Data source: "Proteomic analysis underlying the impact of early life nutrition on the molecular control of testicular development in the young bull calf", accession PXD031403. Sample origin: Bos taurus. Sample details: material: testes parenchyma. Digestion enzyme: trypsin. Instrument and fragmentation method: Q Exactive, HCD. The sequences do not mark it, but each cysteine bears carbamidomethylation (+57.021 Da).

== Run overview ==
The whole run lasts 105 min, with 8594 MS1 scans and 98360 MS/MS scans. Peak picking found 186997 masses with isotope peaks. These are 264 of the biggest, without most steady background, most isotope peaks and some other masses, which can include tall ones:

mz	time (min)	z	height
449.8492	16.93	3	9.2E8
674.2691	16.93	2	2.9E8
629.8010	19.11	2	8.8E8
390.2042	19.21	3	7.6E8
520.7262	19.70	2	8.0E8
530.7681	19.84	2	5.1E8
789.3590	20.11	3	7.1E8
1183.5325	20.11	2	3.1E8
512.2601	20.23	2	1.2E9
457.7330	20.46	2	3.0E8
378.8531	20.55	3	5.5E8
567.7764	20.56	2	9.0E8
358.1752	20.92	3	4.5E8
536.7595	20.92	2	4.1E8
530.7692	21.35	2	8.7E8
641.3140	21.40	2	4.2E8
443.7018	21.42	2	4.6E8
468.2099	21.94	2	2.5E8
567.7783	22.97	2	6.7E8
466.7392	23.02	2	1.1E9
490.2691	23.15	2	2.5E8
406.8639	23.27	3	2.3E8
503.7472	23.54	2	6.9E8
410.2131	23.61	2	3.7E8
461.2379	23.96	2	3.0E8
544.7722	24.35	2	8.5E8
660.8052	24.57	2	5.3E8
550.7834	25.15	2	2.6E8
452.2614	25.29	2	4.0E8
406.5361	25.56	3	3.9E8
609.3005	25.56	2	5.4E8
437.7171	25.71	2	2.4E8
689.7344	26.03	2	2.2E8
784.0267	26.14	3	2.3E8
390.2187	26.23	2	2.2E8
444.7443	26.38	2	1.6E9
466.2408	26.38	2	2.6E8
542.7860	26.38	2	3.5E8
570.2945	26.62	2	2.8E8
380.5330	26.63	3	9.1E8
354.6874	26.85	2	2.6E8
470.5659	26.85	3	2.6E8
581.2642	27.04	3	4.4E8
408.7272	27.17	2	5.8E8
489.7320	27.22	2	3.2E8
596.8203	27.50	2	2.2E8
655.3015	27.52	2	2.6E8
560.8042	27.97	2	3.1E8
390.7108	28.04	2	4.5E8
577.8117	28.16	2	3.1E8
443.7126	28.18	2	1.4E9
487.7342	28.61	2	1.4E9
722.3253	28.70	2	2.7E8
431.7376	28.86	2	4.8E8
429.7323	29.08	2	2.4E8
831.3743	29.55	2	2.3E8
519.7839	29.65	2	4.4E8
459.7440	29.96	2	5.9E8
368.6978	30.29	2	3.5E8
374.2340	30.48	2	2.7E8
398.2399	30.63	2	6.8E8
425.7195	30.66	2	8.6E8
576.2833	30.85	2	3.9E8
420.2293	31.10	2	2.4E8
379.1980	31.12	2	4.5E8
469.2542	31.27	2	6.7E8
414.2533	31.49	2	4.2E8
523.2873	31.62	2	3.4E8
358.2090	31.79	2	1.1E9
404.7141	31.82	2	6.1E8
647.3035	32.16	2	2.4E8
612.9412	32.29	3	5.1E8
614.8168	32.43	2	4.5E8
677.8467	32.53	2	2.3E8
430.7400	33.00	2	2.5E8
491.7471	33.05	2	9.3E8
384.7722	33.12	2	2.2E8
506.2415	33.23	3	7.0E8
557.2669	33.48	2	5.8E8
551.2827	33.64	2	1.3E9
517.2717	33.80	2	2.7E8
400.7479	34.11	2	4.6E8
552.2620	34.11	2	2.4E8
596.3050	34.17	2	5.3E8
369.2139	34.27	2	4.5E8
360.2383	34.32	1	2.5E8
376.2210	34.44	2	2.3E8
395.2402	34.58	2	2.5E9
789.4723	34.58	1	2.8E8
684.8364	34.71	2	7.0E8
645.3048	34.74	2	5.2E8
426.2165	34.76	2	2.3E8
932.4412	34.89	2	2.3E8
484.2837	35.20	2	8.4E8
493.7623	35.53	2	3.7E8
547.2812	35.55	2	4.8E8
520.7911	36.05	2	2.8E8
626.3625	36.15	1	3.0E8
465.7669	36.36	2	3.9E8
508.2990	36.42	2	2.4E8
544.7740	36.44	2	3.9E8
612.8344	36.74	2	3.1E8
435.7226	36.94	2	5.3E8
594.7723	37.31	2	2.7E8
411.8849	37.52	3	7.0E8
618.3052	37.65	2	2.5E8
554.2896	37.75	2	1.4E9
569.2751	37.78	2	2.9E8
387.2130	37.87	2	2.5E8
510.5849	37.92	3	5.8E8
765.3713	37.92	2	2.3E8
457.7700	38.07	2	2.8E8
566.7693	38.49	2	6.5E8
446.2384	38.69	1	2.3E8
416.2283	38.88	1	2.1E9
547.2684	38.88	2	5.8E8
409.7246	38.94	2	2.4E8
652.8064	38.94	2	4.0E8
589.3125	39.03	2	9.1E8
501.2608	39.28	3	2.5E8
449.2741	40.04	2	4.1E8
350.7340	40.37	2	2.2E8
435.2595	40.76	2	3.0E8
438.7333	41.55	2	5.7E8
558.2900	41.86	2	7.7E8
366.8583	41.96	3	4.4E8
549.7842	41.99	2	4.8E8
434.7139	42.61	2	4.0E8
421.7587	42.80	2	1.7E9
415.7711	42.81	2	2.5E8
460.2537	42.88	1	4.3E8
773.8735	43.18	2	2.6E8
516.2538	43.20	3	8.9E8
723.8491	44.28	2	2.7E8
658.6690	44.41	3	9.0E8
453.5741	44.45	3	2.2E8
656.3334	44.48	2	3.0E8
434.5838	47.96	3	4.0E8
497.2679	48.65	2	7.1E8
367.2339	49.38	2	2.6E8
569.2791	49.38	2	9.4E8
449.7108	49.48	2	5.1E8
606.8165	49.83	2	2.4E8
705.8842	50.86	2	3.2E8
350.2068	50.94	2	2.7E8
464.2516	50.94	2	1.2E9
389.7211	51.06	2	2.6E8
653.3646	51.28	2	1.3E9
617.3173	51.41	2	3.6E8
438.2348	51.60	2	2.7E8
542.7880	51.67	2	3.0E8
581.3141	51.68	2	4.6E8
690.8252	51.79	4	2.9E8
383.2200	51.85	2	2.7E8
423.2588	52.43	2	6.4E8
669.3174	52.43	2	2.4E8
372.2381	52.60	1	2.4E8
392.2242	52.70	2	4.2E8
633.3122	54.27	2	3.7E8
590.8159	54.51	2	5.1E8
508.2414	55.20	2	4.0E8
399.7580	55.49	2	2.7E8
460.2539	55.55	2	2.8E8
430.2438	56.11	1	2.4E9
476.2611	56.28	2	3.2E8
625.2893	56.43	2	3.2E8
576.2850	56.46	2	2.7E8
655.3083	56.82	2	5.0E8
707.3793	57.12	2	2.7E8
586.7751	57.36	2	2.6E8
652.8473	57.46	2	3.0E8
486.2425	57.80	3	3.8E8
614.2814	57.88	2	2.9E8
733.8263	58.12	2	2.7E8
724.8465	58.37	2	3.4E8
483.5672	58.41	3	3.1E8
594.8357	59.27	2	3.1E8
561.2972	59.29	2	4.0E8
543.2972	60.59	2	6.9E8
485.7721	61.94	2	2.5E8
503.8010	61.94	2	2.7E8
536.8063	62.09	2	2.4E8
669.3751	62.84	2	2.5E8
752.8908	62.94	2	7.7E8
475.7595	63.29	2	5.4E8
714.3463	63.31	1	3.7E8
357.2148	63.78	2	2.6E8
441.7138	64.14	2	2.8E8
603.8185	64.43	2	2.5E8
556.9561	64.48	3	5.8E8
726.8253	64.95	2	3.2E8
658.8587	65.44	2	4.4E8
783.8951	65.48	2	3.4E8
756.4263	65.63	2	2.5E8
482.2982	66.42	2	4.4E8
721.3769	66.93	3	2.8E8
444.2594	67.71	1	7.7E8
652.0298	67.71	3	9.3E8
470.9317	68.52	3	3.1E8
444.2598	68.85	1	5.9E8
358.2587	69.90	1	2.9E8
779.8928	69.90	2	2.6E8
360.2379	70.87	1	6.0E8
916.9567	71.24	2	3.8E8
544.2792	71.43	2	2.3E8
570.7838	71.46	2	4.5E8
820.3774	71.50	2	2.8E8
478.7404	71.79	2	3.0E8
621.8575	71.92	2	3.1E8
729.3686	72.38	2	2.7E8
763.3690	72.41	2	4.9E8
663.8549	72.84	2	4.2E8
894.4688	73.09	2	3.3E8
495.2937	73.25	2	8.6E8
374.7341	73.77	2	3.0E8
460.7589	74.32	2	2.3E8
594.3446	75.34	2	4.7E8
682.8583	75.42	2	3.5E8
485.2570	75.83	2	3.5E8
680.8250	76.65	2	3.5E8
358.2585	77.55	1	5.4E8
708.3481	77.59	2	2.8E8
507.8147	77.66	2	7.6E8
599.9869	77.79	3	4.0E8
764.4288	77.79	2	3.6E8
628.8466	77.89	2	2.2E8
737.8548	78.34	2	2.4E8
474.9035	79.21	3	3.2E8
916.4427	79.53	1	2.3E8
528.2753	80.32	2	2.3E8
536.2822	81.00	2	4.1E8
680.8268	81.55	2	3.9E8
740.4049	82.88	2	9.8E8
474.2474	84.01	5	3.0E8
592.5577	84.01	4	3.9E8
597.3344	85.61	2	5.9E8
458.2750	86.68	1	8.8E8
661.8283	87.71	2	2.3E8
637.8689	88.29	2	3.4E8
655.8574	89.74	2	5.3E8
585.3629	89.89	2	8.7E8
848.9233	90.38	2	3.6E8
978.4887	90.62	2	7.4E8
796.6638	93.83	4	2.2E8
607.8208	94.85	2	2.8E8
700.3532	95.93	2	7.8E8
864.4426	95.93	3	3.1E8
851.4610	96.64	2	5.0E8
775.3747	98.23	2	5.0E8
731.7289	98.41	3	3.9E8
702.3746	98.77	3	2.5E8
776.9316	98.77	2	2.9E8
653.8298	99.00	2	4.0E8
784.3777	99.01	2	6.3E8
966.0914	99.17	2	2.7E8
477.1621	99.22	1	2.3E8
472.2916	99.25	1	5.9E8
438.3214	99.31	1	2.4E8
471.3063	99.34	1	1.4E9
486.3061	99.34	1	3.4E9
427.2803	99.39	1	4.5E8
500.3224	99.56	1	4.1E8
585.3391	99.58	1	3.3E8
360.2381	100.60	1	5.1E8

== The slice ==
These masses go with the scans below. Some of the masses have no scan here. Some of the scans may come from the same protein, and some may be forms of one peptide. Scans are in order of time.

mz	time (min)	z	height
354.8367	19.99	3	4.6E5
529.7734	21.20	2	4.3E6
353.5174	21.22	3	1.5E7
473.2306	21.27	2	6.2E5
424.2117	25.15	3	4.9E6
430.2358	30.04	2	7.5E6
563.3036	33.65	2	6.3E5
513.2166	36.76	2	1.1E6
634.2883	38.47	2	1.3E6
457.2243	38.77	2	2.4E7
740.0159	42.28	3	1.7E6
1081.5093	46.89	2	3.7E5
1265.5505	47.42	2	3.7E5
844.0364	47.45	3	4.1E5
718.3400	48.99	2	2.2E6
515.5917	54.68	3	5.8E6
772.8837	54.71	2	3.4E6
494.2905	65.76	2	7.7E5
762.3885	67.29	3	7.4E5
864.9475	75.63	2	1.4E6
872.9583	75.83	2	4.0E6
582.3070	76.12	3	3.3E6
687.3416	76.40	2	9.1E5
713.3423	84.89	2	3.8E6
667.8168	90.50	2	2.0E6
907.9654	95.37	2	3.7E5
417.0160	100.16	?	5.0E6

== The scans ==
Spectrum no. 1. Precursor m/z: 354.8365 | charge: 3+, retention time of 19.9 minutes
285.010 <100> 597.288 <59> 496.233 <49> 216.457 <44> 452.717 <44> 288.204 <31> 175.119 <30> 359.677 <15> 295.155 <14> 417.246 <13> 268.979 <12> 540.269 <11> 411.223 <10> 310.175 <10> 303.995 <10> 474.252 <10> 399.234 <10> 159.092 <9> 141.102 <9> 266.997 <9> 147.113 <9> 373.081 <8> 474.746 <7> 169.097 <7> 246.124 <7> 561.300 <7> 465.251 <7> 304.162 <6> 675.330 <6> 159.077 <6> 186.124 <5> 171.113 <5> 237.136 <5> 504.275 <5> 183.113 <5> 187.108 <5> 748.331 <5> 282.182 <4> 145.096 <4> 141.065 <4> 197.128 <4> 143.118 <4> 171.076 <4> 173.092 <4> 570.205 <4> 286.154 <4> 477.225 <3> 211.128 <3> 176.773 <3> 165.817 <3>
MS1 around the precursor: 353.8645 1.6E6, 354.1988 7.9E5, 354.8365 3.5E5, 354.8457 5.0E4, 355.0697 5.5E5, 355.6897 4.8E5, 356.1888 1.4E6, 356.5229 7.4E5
Proposed sequence: ASWEERER, 99%
What each peak is:
m/z 496.233: y7(2+)
m/z 452.717: y6(2+)
m/z 175.119: y1
m/z 359.677: y5(2+)
m/z 295.155: y4(2+)
m/z 159.092: Imm-W
m/z 304.162: y2
m/z 159.077: b2
m/z 141.065: b2-H2O
m/z 286.154: y2-H2O

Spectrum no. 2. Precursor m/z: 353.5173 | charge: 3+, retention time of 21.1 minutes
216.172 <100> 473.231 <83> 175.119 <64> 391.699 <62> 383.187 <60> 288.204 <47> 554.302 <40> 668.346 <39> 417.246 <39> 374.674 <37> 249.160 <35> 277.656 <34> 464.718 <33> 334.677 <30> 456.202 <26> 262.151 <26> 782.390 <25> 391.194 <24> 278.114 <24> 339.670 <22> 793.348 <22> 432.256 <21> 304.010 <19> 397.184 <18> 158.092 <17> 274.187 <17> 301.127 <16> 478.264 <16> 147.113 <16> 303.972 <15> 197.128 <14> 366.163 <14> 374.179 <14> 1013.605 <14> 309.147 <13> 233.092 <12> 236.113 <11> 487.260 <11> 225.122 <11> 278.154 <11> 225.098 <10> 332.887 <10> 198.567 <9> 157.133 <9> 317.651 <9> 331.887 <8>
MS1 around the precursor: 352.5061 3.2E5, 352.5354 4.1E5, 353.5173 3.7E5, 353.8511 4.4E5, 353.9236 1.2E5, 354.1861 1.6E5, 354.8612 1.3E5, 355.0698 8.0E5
Proposed sequence: LYNNHEIR, 99%
What each peak is:
m/z 473.231: y7(2+)
m/z 175.119: y1
m/z 391.699: y6(2+)
m/z 383.187: y6-NH3(2+)
m/z 288.204: y2
m/z 554.302: y4
m/z 668.346: y5
m/z 417.246: y3
m/z 249.160: a2
m/z 277.656: y4(2+)
m/z 464.718: y7-NH3(2+)
m/z 334.677: y5(2+)
m/z 782.390: y6
m/z 391.194: b3
m/z 278.114: int YN
m/z 158.092: y1-NH3

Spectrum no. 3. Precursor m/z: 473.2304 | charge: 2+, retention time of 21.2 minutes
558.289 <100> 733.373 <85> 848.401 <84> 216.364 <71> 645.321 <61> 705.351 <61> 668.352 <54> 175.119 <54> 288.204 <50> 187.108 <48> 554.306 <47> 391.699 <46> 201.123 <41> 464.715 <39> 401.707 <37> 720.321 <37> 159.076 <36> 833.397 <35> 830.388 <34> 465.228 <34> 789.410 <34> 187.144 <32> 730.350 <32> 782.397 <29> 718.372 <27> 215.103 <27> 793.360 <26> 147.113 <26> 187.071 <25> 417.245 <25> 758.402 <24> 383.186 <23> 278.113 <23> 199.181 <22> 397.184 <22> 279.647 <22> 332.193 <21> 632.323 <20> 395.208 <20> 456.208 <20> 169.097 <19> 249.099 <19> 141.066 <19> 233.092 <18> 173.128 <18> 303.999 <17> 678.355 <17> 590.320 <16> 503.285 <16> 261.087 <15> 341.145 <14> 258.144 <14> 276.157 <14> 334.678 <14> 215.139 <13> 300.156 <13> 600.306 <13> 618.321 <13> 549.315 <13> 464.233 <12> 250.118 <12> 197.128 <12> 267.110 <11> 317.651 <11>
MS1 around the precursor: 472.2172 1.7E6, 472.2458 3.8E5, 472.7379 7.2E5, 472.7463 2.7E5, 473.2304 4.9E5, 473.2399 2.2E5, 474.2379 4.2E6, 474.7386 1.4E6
Relative to scan 2, the neutral mass is about 113.08 Da lighter. The peaks in common include scan 2's y1, y2, y3, y4, y5, y5(2+), y6 and y6(2+). Shifted by that mass: that scan's b3 to 278.113 (b2 here).
Proposed sequence: YNNHEIR, 99%
What each peak is:
m/z 668.352: y5
m/z 175.119: y1
m/z 288.204: y2
m/z 554.306: y4
m/z 391.699: y6(2+)
m/z 464.715: precursor-NH3(2+)
m/z 782.397: y6
m/z 417.245: y3
m/z 383.186: y6-NH3(2+)
m/z 278.113: b2
m/z 261.087: b2-NH3
m/z 334.678: y5(2+)
m/z 250.118: a2

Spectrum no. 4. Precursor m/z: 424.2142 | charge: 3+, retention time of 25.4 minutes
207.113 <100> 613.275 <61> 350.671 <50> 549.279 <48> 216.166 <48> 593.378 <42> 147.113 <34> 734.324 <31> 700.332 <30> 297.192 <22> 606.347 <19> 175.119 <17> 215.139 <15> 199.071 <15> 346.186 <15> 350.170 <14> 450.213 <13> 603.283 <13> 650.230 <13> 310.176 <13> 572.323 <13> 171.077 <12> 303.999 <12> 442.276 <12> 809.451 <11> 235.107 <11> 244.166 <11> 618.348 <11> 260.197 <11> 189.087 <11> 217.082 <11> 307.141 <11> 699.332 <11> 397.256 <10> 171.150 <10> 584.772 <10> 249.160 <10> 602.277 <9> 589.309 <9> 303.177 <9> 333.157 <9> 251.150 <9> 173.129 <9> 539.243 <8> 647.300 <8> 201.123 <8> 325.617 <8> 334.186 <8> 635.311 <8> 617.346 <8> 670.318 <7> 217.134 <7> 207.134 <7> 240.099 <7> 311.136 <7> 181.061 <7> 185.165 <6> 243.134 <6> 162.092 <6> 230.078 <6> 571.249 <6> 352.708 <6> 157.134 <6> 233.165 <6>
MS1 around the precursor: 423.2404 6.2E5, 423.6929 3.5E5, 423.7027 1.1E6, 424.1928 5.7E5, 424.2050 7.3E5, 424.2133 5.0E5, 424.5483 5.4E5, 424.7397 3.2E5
Proposed sequence: ESSGTSEPVHLK, 99%
What each peak is:
m/z 593.378: y5
m/z 147.113: y1
m/z 297.192: y5(2+)
m/z 199.071: b2-H2O
m/z 809.451: y7
m/z 260.197: y2
m/z 189.087: a2
m/z 217.082: b2
m/z 397.256: y3
m/z 352.708: y6-H2O(2+)

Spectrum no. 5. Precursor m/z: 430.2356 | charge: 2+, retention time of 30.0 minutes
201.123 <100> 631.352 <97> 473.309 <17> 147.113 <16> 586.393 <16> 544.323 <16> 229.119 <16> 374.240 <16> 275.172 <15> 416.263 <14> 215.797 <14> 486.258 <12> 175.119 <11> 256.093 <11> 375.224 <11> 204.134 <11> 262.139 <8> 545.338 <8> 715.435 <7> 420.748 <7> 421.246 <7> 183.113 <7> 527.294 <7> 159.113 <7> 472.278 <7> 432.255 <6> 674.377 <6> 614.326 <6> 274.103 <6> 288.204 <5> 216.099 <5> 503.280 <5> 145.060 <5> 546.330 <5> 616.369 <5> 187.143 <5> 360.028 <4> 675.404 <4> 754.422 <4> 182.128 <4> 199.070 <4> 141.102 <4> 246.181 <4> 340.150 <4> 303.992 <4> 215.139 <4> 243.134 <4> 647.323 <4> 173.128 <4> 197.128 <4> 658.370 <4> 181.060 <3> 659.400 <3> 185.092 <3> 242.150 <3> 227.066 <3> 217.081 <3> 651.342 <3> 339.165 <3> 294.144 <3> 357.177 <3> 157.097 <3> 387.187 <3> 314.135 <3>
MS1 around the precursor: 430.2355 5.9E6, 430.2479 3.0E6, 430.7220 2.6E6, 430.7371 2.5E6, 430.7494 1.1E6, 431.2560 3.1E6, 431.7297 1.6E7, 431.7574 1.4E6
Proposed sequence: DLSQQIR, 98%
What each peak is:
m/z 201.123: a2
m/z 631.352: y5
m/z 544.323: y4
m/z 229.119: b2
m/z 416.263: y3
m/z 175.119: y1
m/z 527.294: y4-NH3
m/z 614.326: y5-NH3
m/z 288.204: y2
m/z 216.099: int SQ
m/z 242.150: int QI
Likely also present: GSELVVAGK/2 at m/z 430.25, with b2 145.060, y1 147.113, y2 204.134, b3 274.103, y3 275.172, y4 374.240, b4 387.187, y5 473.309, b5 486.258, y6 586.393, y7 715.435

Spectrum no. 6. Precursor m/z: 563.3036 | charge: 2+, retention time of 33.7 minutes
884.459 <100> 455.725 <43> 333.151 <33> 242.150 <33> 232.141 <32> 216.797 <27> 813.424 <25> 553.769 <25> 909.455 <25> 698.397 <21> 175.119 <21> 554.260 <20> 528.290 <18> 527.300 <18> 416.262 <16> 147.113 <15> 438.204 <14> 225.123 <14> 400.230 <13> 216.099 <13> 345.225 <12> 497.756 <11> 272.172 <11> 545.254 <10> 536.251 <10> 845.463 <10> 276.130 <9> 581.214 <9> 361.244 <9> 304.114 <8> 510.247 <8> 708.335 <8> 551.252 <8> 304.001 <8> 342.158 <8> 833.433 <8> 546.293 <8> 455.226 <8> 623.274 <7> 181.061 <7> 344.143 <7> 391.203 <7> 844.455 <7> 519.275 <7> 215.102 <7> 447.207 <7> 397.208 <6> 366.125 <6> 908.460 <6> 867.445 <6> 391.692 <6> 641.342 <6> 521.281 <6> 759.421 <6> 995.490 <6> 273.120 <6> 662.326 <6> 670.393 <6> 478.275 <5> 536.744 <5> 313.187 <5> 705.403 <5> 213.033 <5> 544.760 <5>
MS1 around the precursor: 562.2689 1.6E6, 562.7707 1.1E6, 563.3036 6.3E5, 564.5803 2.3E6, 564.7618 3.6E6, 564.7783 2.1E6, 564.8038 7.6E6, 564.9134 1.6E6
Proposed sequence: LQADGLQGAPR, 99%
What each peak is:
m/z 884.459: y9
m/z 242.150: b2
m/z 813.424: y8
m/z 698.397: y7
m/z 175.119: y1
m/z 528.290: y5
m/z 225.123: b2-NH3
m/z 400.230: y4
m/z 497.756: y10-H2O(2+)
m/z 272.172: y2
m/z 995.490: y10-NH3
m/z 313.187: b3

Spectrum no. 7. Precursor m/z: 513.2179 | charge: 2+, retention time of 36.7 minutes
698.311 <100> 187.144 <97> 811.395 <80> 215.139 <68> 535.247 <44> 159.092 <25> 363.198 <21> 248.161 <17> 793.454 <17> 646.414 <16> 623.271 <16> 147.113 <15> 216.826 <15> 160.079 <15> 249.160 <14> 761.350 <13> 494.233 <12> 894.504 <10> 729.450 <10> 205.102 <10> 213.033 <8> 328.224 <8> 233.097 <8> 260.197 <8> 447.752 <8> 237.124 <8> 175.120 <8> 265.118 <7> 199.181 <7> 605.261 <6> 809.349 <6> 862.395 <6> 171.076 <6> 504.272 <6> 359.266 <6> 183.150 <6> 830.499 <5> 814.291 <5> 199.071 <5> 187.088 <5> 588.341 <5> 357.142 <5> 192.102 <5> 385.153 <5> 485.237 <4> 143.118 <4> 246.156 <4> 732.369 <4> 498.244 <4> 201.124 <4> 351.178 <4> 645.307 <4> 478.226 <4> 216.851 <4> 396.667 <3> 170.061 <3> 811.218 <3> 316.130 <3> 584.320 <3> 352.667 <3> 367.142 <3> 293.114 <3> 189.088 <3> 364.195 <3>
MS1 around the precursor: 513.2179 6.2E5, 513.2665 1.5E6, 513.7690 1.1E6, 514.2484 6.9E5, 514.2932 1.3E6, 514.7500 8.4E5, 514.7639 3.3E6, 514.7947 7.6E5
Proposed sequence: ESWEMDTK, 90%
What each peak is:
m/z 159.092: Imm-W
m/z 248.161: y2
m/z 623.271: y5
m/z 147.113: y1
m/z 494.233: y4
m/z 605.261: y5-H2O
m/z 809.349: y6
m/z 199.071: b2-H2O
m/z 385.153: b3-H2O
m/z 396.667: y6-NH3(2+)
m/z 189.088: a2
Likely also present: TLIYGDTSR/2 at m/z 513.27, with y1 175.120, b2 215.139, b3 328.224, y3 363.198, y4 478.226, y5 535.247, y6 698.311, y7 811.395

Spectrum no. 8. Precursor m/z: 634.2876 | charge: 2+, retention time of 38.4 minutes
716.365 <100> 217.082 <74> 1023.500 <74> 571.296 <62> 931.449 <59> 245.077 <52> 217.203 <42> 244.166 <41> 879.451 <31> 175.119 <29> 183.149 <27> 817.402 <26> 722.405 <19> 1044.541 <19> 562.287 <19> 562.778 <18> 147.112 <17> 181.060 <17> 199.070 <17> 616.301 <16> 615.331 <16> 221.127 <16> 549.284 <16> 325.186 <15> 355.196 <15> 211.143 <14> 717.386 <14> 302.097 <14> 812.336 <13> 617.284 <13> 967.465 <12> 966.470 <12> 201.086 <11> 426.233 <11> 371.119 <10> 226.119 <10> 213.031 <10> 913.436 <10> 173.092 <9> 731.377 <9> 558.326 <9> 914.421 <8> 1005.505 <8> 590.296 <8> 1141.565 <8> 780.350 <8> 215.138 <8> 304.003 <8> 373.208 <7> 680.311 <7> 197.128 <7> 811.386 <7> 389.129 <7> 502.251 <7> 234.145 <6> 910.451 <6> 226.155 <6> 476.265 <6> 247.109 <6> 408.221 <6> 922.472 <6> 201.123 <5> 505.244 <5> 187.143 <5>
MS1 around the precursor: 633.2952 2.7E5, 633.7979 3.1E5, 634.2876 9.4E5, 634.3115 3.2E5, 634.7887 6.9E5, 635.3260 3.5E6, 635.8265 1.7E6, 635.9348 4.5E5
Proposed sequence: DEGSYTLEEPK, 99%
What each peak is:
m/z 217.082: a2
m/z 1023.500: y9
m/z 245.077: b2
m/z 244.166: y2
m/z 879.451: y7
m/z 147.112: y1
m/z 615.331: y5
m/z 355.196: y3-H2O
m/z 302.097: b3
m/z 967.465: y8 M+1
m/z 966.470: y8
m/z 371.119: b4-H2O
m/z 373.208: y3
m/z 389.129: b4
m/z 502.251: y4
m/z 226.155: y2-H2O

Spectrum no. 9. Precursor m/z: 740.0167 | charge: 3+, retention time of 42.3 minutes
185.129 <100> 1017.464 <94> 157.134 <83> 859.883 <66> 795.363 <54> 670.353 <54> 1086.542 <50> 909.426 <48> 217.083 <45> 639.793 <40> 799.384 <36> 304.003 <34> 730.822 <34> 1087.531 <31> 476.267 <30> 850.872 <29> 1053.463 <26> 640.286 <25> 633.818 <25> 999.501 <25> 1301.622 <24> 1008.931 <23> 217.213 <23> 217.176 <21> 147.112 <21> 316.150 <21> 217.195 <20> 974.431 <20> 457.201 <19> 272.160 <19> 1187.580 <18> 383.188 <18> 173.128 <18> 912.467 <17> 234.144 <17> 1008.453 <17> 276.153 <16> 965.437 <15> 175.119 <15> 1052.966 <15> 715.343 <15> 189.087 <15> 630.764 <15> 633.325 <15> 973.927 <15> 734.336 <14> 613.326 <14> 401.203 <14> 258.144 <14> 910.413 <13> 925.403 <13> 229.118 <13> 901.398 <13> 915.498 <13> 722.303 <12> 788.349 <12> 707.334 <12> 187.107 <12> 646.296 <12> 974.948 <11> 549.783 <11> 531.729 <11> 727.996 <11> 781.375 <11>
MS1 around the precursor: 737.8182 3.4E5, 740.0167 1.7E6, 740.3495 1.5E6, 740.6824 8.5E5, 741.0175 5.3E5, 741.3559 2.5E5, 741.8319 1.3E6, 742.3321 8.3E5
Proposed sequence: LASEVECQNTSSLEGHSLEK, 99%
What each peak is:
m/z 185.129: b2
m/z 1017.464: y18(2+)
m/z 157.134: a2
m/z 859.883: y15(2+)
m/z 795.363: y14(2+)
m/z 670.353: y6
m/z 1086.542: y10
m/z 909.426: y16(2+)
m/z 799.384: y7
m/z 476.267: y4
m/z 850.872: y15-H2O(2+)
m/z 1053.463: y19(2+) M+1
m/z 999.501: y9
m/z 1301.622: y12
m/z 1008.931: y18-NH3(2+)
m/z 147.112: y1
m/z 316.150: int SEV
m/z 974.431: y17(2+) M+1
m/z 272.160: b3
m/z 1187.580: y11
m/z 383.188: b4-H2O
m/z 912.467: y8
m/z 1008.453: y18-H2O(2+)
m/z 276.153: y2
m/z 965.437: y17-NH3(2+)
m/z 1052.966: y19(2+)
m/z 715.343: y13(2+)
m/z 189.087: int TS
m/z 973.927: y17(2+)
m/z 734.336: precursor-NH3(3+)
m/z 613.326: y5
m/z 401.203: b4
m/z 258.144: y2-H2O
m/z 229.118: int EV
m/z 781.375: y7-H2O

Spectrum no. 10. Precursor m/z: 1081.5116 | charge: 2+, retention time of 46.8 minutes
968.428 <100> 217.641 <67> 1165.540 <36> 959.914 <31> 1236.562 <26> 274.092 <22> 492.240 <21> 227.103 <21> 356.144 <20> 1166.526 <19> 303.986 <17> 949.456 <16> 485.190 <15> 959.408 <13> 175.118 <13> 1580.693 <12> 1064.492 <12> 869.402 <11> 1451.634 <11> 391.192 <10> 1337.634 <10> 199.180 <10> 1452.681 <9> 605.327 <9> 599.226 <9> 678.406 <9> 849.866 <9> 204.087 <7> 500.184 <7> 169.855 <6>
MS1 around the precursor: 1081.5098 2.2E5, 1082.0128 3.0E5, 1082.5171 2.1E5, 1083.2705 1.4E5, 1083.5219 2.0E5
Proposed sequence: LIPEEENTASENTEITSER, 99%
What each peak is:
m/z 968.428: y17(2+)
m/z 1165.540: y10
m/z 959.914: y17-NH3(2+)
m/z 1236.562: y11
m/z 492.240: y4
m/z 227.103: int PE
m/z 356.144: int PEE
m/z 949.456: y8
m/z 485.190: int PEEE
m/z 959.408: y17-H2O(2+)
m/z 175.118: y1
m/z 1580.693: y14
m/z 1451.634: y13
m/z 391.192: y3
m/z 1337.634: y12
m/z 199.180: a2
m/z 605.327: y5
m/z 599.226: int PEEEN

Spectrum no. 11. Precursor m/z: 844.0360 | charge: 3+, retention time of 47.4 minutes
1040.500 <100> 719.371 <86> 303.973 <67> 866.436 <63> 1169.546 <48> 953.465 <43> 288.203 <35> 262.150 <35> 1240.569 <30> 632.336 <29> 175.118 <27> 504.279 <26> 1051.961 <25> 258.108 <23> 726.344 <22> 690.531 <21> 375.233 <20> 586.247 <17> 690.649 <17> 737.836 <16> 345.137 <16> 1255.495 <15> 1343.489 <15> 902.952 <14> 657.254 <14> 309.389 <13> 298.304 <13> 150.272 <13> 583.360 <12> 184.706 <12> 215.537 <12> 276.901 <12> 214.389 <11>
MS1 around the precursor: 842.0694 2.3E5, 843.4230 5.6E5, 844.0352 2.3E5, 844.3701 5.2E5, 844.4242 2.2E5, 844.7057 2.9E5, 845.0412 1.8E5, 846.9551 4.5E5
Proposed sequence: AADSQNSGEGNTGTAESSFSQEISR, 99%
What each peak is:
m/z 1040.500: y9
m/z 719.371: y6
m/z 866.436: y7
m/z 1169.546: y10
m/z 953.465: y8
m/z 262.150: y2
m/z 1240.569: y11
m/z 632.336: y5
m/z 175.118: y1
m/z 504.279: y4
m/z 258.108: b3
m/z 375.233: y3
m/z 345.137: b4
m/z 657.254: b7-NH3

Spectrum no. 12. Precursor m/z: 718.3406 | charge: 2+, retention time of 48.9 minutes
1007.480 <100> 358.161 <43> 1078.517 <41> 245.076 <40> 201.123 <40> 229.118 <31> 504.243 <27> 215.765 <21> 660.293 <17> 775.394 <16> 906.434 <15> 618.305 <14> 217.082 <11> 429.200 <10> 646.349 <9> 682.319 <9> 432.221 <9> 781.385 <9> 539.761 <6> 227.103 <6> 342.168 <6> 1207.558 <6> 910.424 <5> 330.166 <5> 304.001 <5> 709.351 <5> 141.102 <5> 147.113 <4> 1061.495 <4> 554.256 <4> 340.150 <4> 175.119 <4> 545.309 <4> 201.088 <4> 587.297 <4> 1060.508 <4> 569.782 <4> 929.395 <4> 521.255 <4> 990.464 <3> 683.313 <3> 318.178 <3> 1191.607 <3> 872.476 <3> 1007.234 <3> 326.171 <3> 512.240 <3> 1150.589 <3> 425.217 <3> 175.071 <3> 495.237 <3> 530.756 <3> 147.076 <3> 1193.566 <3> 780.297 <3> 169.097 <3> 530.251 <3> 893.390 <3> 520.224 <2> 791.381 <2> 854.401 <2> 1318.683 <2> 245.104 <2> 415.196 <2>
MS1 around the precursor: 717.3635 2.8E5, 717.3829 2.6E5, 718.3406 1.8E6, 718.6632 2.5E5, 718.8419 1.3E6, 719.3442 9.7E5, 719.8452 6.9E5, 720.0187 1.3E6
Proposed sequence: DEIATMETINNGK, 99%
What each peak is:
m/z 1007.480: y9
m/z 358.161: b3
m/z 1078.517: y10
m/z 245.076: b2
m/z 504.243: y9(2+)
m/z 775.394: y7
m/z 906.434: y8
m/z 217.082: a2
m/z 429.200: b4
m/z 646.349: y6
m/z 432.221: y4
m/z 539.761: y10(2+)
m/z 330.166: a3
m/z 147.113: y1
m/z 1061.495: y10-NH3
m/z 340.150: b3-H2O
m/z 545.309: y5
m/z 587.297: y11-H2O(2+)
m/z 1060.508: y10-H2O
m/z 990.464: y9-NH3
m/z 318.178: y3
m/z 1191.607: y11
m/z 512.240: b5-H2O
m/z 495.237: y9-H2O(2+)
m/z 530.756: y10-H2O(2+)
m/z 530.251: b5
m/z 415.196: y4-NH3

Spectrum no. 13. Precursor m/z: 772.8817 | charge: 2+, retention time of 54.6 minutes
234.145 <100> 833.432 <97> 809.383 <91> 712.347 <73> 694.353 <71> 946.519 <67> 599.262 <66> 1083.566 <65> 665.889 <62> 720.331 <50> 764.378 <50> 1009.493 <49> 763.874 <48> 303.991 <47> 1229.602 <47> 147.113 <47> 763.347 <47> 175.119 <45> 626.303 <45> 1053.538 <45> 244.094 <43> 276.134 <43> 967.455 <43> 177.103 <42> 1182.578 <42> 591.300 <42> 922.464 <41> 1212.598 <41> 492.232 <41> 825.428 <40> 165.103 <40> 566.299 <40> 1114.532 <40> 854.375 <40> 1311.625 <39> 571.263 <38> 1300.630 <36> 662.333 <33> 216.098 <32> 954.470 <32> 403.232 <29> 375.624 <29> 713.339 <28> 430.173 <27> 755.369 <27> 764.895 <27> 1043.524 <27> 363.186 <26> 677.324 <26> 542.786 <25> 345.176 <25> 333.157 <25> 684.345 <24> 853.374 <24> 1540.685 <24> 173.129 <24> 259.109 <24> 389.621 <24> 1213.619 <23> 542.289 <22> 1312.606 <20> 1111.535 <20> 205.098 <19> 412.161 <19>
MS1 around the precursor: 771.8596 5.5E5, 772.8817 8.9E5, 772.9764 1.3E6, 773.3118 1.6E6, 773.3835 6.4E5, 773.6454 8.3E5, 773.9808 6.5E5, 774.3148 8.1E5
Proposed sequence: GFQEHIIEVEESK, 99%
What each peak is:
m/z 234.145: y2
m/z 833.432: y7
m/z 712.347: b6
m/z 946.519: y8
m/z 599.262: b5
m/z 1083.566: y9
m/z 764.378: precursor-NH3(2+)
m/z 763.874: precursor-H2O(2+)
m/z 147.113: y1
m/z 1053.538: b9
m/z 276.134: int FQ
m/z 177.103: a2
m/z 1182.578: b10
m/z 591.300: y5
m/z 492.232: y4
m/z 825.428: b7
m/z 1311.625: b11
m/z 571.263: a5
m/z 662.333: y11-NH3(2+)
m/z 954.470: b8
m/z 363.186: y3
m/z 542.786: y9(2+) M+1
m/z 345.176: y3-H2O
m/z 333.157: b3
m/z 684.345: a6
m/z 542.289: y9(2+)
m/z 205.098: b2

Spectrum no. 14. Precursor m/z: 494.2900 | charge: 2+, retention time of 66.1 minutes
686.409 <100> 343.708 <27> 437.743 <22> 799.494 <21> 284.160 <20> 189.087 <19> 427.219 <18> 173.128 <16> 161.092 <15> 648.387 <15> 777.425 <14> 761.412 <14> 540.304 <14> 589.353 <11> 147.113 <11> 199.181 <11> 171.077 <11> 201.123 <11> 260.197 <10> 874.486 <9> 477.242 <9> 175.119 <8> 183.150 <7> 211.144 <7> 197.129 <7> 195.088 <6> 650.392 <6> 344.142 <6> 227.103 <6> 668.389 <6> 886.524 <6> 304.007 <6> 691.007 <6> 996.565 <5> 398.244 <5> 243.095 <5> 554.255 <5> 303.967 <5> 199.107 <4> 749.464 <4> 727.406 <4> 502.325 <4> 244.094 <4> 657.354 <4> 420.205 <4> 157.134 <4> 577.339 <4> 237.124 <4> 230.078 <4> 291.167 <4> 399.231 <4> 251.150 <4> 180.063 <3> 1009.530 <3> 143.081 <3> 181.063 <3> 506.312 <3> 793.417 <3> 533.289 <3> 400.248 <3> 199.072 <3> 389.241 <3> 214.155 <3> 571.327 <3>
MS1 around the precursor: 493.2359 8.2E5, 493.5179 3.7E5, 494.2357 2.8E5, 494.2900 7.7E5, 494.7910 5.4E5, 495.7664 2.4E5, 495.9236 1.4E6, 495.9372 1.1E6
Proposed sequence: TSLPSLELK, 99%
What each peak is:
m/z 686.409: y6
m/z 343.708: y6(2+)
m/z 799.494: y7
m/z 284.160: b3-H2O
m/z 189.087: b2
m/z 427.219: int PSLE
m/z 173.128: int SL-CO
m/z 161.092: a2
m/z 540.304: int PSLEL
m/z 589.353: y5
m/z 147.113: y1
m/z 171.077: b2-H2O
m/z 201.123: int SL
m/z 260.197: y2
m/z 183.150: int LP-CO
m/z 211.144: int LP
m/z 886.524: y8
m/z 502.325: y4
m/z 400.248: y7(2+)
m/z 389.241: y3

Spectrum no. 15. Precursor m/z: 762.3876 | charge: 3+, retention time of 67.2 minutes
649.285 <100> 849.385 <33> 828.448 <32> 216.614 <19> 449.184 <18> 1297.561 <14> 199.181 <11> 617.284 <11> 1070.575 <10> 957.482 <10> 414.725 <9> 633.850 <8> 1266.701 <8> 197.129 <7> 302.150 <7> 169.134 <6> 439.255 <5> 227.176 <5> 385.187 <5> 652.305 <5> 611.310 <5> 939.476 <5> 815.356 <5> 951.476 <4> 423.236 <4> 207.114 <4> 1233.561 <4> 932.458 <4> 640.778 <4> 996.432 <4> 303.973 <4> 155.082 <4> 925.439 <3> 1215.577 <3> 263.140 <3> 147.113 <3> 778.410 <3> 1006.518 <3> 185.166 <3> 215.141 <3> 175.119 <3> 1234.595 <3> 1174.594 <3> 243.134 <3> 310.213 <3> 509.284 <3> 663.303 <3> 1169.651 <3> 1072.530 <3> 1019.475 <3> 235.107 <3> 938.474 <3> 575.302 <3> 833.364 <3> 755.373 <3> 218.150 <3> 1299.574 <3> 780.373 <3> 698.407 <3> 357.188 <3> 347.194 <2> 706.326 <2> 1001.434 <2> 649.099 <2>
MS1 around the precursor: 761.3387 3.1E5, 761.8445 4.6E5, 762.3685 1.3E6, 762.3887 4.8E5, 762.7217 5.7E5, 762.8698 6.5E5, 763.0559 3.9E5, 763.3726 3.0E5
Proposed sequence: SSTSQTASTPAPVIEPAEAIEAK, 90%
What each peak is:
m/z 828.448: y8
m/z 1070.575: y10
m/z 957.482: y9
m/z 414.725: y8(2+)
m/z 633.850: y12(2+)
m/z 1266.701: y12
m/z 439.255: int PVIE
m/z 939.476: y9-H2O
m/z 1215.577: b13
m/z 147.113: y1
m/z 310.213: int PVI
m/z 663.303: b7
m/z 1169.651: y11
m/z 1019.475: b11
m/z 833.364: b9-H2O
m/z 218.150: y2
m/z 347.194: y3
m/z 1001.434: b11-H2O

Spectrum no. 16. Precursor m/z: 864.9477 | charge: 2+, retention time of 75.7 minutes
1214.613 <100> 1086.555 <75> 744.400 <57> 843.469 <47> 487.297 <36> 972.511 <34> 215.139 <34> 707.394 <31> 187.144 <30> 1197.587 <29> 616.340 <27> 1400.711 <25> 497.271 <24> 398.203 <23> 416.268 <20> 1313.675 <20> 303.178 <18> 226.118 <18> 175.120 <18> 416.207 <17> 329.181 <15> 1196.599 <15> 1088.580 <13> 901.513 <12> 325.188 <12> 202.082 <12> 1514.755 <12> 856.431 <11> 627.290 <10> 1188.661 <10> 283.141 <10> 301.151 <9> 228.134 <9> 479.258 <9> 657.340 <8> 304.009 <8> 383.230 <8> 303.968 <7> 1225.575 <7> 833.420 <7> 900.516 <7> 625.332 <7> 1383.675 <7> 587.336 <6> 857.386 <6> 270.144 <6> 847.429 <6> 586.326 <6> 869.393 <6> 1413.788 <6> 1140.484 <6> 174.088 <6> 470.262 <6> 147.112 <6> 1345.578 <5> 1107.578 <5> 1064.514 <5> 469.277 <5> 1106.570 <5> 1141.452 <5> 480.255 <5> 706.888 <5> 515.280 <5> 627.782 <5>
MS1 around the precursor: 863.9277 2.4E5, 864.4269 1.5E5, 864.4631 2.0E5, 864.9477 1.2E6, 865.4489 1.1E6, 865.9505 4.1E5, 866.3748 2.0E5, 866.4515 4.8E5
Proposed sequence: TLNSVQNEVQEALQR, 99%
What each peak is:
m/z 1214.613: y10
m/z 1086.555: y9
m/z 744.400: y6
m/z 843.469: y7
m/z 487.297: y4
m/z 972.511: y8
m/z 215.139: b2
m/z 187.144: a2
m/z 1197.587: y10-NH3
m/z 616.340: y5
m/z 1400.711: y12
m/z 497.271: b5-H2O
m/z 398.203: b4-H2O
m/z 1313.675: y11
m/z 303.178: y2
m/z 175.120: y1
m/z 329.181: b3
m/z 1196.599: y10-H2O
m/z 202.082: int NS
m/z 1514.755: y13
m/z 856.431: precursor-NH3(2+)
m/z 283.141: int NSV-H2O
m/z 301.151: int NSV
m/z 228.134: int LN
m/z 657.340: y11(2+)
m/z 1225.575: b11-NH3
m/z 625.332: b6-H2O
m/z 1383.675: y12-NH3
m/z 869.393: b8-NH3
m/z 174.088: int NS-CO
m/z 515.280: b5

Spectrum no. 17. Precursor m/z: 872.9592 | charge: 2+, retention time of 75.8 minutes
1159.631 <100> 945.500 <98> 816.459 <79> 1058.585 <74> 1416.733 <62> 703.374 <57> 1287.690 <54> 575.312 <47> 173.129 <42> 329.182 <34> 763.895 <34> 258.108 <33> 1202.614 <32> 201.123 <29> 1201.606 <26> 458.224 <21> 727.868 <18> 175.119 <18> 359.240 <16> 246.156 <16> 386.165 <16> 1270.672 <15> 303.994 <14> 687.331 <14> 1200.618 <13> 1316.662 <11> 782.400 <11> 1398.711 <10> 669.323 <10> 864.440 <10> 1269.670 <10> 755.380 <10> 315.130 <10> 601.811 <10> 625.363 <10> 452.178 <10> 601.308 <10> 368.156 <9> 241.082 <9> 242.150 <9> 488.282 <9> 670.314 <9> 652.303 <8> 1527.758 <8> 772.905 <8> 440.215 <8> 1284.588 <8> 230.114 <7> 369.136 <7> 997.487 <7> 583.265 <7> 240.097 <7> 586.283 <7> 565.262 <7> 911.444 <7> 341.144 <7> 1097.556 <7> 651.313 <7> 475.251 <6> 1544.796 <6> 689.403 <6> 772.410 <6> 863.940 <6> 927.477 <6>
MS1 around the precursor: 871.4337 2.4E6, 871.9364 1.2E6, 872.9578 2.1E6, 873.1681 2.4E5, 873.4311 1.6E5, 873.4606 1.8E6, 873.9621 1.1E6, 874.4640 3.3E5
Proposed sequence: SLQEQTLELQSELAR, 99%
What each peak is:
m/z 1159.631: y10
m/z 945.500: y8
m/z 816.459: y7
m/z 1058.585: y9
m/z 1416.733: y12
m/z 703.374: y6
m/z 1287.690: y11
m/z 575.312: y5
m/z 173.129: a2
m/z 329.182: b3
m/z 763.895: y13-H2O(2+)
m/z 258.108: int QE
m/z 201.123: b2
m/z 458.224: b4
m/z 175.119: y1
m/z 359.240: y3
m/z 246.156: y2
m/z 386.165: int QEQ
m/z 1270.672: y11-NH3
m/z 687.331: b6
m/z 782.400: b7-H2O
m/z 1398.711: y12-H2O
m/z 669.323: b6-H2O
m/z 864.440: precursor-NH3(2+)
m/z 1269.670: y11-H2O
m/z 368.156: int QEQ-H2O
m/z 242.150: int LQ
m/z 488.282: y4
m/z 1527.758: y13-NH3
m/z 772.905: y13(2+)
m/z 440.215: b4-H2O
m/z 230.114: int QT
m/z 240.097: int QE-H2O
m/z 586.283: b5
m/z 911.444: b8-H2O
m/z 1544.796: y13

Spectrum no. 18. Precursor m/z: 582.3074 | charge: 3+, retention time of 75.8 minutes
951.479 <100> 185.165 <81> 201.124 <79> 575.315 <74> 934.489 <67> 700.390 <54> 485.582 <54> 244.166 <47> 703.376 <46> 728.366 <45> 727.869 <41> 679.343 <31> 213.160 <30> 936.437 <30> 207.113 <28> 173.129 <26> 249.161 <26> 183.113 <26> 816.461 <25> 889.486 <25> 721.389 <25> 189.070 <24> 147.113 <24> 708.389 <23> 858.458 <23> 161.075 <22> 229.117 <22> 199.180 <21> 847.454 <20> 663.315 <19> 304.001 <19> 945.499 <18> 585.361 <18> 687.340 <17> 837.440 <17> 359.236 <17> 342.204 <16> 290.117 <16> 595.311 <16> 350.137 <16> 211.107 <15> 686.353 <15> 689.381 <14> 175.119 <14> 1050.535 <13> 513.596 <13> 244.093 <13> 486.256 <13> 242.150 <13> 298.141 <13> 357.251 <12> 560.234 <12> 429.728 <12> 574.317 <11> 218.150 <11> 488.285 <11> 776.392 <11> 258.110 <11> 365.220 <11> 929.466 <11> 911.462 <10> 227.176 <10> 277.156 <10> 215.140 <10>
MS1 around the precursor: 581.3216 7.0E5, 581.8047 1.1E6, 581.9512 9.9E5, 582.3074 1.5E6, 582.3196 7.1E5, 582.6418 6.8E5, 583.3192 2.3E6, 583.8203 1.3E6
The same neutral mass as scan 17, in a different charge state and at about the same time. Recurring here: scan 17's b6, y1, y3, y4, y5, y6, y7 and y8.
Proposed sequence: SLQEQTLELQSELAR, 99%
What each peak is:
m/z 201.124: b2
m/z 575.315: y5
m/z 703.376: y6
m/z 173.129: a2
m/z 183.113: b2-H2O
m/z 816.461: y7
m/z 945.499: y8
m/z 687.340: b6
m/z 359.236: y3
m/z 686.353: y6-NH3
m/z 175.119: y1
m/z 488.285: y4
m/z 929.466: b8
m/z 911.462: b8-H2O

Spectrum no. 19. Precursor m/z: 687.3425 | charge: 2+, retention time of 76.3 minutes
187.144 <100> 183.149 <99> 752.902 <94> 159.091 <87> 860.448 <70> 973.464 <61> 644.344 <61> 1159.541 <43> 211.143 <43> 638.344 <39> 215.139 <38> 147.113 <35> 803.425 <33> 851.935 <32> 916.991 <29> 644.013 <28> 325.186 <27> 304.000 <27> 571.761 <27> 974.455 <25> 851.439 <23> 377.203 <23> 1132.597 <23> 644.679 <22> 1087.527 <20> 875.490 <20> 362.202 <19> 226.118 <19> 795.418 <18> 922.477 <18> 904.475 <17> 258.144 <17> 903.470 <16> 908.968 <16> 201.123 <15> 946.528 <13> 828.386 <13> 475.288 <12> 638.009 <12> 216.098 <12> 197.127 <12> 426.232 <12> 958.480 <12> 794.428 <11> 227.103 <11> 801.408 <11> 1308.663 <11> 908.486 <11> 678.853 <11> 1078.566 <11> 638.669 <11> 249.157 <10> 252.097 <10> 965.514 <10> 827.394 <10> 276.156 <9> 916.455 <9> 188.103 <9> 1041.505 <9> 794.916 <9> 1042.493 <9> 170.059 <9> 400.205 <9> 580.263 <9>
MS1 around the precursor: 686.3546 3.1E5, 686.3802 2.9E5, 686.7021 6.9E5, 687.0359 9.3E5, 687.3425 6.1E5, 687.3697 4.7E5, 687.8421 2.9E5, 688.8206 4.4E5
Proposed sequence: TLWGDYYINTK, 99%
What each peak is:
m/z 187.144: a2
m/z 159.091: Imm-W
m/z 973.464: y8
m/z 1159.541: y9
m/z 638.344: y5
m/z 215.139: b2
m/z 147.113: y1
m/z 571.761: y9-NH3(2+)
m/z 362.202: y3
m/z 475.288: y4
m/z 197.127: b2-H2O
m/z 801.408: y6

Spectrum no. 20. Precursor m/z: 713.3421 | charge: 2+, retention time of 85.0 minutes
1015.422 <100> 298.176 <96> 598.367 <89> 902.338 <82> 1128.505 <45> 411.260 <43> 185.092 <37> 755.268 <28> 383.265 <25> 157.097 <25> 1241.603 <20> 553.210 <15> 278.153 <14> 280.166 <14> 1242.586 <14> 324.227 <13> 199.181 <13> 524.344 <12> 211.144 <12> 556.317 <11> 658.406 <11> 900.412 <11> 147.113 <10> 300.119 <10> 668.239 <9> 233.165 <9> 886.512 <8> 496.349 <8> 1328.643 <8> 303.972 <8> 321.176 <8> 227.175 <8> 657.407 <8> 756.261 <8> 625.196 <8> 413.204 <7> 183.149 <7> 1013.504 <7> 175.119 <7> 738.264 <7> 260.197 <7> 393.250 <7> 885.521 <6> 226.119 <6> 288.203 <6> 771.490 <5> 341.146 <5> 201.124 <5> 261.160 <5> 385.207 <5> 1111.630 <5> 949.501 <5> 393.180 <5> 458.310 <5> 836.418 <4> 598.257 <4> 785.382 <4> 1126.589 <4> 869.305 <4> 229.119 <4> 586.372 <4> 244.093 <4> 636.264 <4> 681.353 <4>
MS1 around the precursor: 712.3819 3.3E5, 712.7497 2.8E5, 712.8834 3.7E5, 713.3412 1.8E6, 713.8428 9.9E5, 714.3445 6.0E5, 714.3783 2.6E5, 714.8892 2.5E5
Proposed sequence: SPLIIFSDCDMK, 99%
What each peak is:
m/z 1015.422: y8
m/z 298.176: b3
m/z 902.338: y7
m/z 1128.505: y9
m/z 411.260: b4
m/z 185.092: b2
m/z 755.268: y6
m/z 383.265: a4
m/z 157.097: a2
m/z 553.210: y4
m/z 278.153: y2
m/z 280.166: b3-H2O
m/z 324.227: int PLI
m/z 199.181: int LI-CO
m/z 524.344: b5
m/z 211.144: int PL
m/z 147.113: y1
m/z 668.239: y5
m/z 233.165: int IF-CO
m/z 496.349: a5
m/z 227.175: int LI
m/z 183.149: int PL-CO
m/z 393.250: b4-H2O
m/z 261.160: int IF
m/z 393.180: y3

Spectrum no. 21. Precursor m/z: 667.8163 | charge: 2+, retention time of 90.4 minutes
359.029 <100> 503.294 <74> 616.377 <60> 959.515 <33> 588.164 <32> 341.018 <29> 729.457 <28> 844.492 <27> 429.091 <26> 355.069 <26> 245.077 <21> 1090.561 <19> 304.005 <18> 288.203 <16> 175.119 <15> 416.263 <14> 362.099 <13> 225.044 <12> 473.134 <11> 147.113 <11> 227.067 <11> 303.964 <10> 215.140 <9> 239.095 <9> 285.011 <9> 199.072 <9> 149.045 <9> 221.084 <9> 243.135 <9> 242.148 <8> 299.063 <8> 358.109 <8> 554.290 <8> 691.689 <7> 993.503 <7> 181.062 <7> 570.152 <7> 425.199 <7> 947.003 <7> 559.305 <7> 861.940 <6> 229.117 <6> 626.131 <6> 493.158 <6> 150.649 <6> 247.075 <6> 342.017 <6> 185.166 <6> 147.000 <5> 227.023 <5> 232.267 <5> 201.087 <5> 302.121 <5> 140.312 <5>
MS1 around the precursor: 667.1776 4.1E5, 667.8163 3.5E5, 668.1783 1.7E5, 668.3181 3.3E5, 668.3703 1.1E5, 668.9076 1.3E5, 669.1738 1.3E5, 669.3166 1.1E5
Proposed sequence: EDMDDLLSQLR, 99%
What each peak is:
m/z 503.294: y4
m/z 616.377: y5
m/z 959.515: y8
m/z 588.164: b5-H2O
m/z 729.457: y6
m/z 844.492: y7
m/z 245.077: b2
m/z 1090.561: y9
m/z 288.203: y2
m/z 175.119: y1
m/z 416.263: y3
m/z 362.099: int DMD
m/z 473.134: b4-H2O
m/z 227.067: b2-H2O
m/z 242.148: int QL
m/z 358.109: b3-H2O
m/z 229.117: int DL
m/z 247.075: int DM

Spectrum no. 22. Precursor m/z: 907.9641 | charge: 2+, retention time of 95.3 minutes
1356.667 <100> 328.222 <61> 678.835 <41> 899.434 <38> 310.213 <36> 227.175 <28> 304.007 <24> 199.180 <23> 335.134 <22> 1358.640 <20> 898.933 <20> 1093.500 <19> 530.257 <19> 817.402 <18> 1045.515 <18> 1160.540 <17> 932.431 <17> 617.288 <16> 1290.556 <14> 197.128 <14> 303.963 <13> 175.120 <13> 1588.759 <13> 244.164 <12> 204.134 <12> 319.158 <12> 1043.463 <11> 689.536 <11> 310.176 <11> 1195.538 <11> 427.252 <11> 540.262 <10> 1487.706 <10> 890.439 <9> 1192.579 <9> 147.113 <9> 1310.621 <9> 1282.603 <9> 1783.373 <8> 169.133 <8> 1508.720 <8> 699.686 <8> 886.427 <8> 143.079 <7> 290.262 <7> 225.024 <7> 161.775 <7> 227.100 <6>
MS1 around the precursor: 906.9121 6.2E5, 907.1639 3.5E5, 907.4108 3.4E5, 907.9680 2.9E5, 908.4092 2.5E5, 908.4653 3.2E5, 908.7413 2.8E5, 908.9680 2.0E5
Proposed sequence: ILTMPVDLDSLSPEER, 99%
What each peak is:
m/z 1356.667: y12
m/z 328.222: b3
m/z 678.835: y12(2+)
m/z 310.213: b3-H2O
m/z 227.175: b2
m/z 199.180: a2
m/z 530.257: y4
m/z 817.402: y7
m/z 1045.515: y9
m/z 1160.540: y10
m/z 932.431: y8
m/z 617.288: y5
m/z 197.128: int PV
m/z 175.120: y1
m/z 1588.759: y14
m/z 540.262: int PVDLD
m/z 1487.706: y13
m/z 169.133: int PV-CO

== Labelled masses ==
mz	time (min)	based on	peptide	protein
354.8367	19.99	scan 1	ASWEERER	TPR
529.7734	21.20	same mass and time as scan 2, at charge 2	LYNNHEIR	SYNCRIP
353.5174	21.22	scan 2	LYNNHEIR	SYNCRIP
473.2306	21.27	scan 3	YNNHEIR	SYNCRIP
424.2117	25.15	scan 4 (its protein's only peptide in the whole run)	ESSGTSEPVHLK	RASA2 (rests on one peptide)
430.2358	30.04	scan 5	DLSQQIR	TPR
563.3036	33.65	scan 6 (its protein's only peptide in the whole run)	LQADGLQGAPR	SLC25A29 (rests on one peptide)
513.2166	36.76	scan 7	ESWEMDTK	FKBP5
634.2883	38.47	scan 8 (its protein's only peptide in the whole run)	DEGSYTLEEPK	SDC3 (rests on one peptide)
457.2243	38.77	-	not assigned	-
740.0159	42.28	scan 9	LASEVECQNTSSLEGHSLEK	RSF1
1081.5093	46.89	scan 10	LIPEEENTASENTEITSER	RSF1
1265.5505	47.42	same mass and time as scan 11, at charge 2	AADSQNSGEGNTGTAESSFSQEISR	TPR
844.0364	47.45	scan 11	AADSQNSGEGNTGTAESSFSQEISR	TPR
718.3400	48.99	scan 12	DEIATMETINNGK	ALDH9A1
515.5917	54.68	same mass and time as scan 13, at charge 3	GFQEHIIEVEESK	TPR
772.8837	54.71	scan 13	GFQEHIIEVEESK	TPR
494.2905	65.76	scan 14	TSLPSLELK	DMAC2L
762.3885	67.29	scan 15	SSTSQTASTPAPVIEPAEAIEAK	TPR
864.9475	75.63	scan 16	TLNSVQNEVQEALQR	TPR
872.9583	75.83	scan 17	SLQEQTLELQSELAR	TPR
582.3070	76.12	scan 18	SLQEQTLELQSELAR	TPR
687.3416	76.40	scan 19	TLWGDYYINTK	EFL1
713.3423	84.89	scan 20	SPLIIFSDCDMK	ALDH9A1
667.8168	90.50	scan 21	EDMDDLLSQLR	TPR
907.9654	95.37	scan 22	ILTMPVDLDSLSPEER	MRPL55
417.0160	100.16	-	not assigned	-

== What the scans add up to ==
- Scans 1, 5, 11, 13, 15, 16, 17, 18 and 21: 8 peptides of Nucleoprotein TPR (TPR, A0AAA9T4R9). These scans cover residues 399-411, 571-577, 721-743, 1006-1016, 1113-1127, 1203-1210, 1587-1601 and 2104-2128 of its 2436 residues.
- Scans 2 and 3: 2 peptides of Synaptotagmin binding cytoplasmic RNA interacting protein (SYNCRIP, A0ABI0NNB0). These scans cover residues 222-229 of its 562 residues.
- Scans 9 and 10: 2 peptides of Remodeling and spacing factor 1 (RSF1, A0AAA9T3P5). These scans cover residues 679-698 and 745-763 of its 1473 residues.
- Scans 12 and 20: 2 peptides of 4-trimethylaminobutyraldehyde dehydrogenase (ALDH9A1, Q2KJH9). These scans cover residues 89-101 and 259-270 of its 494 residues.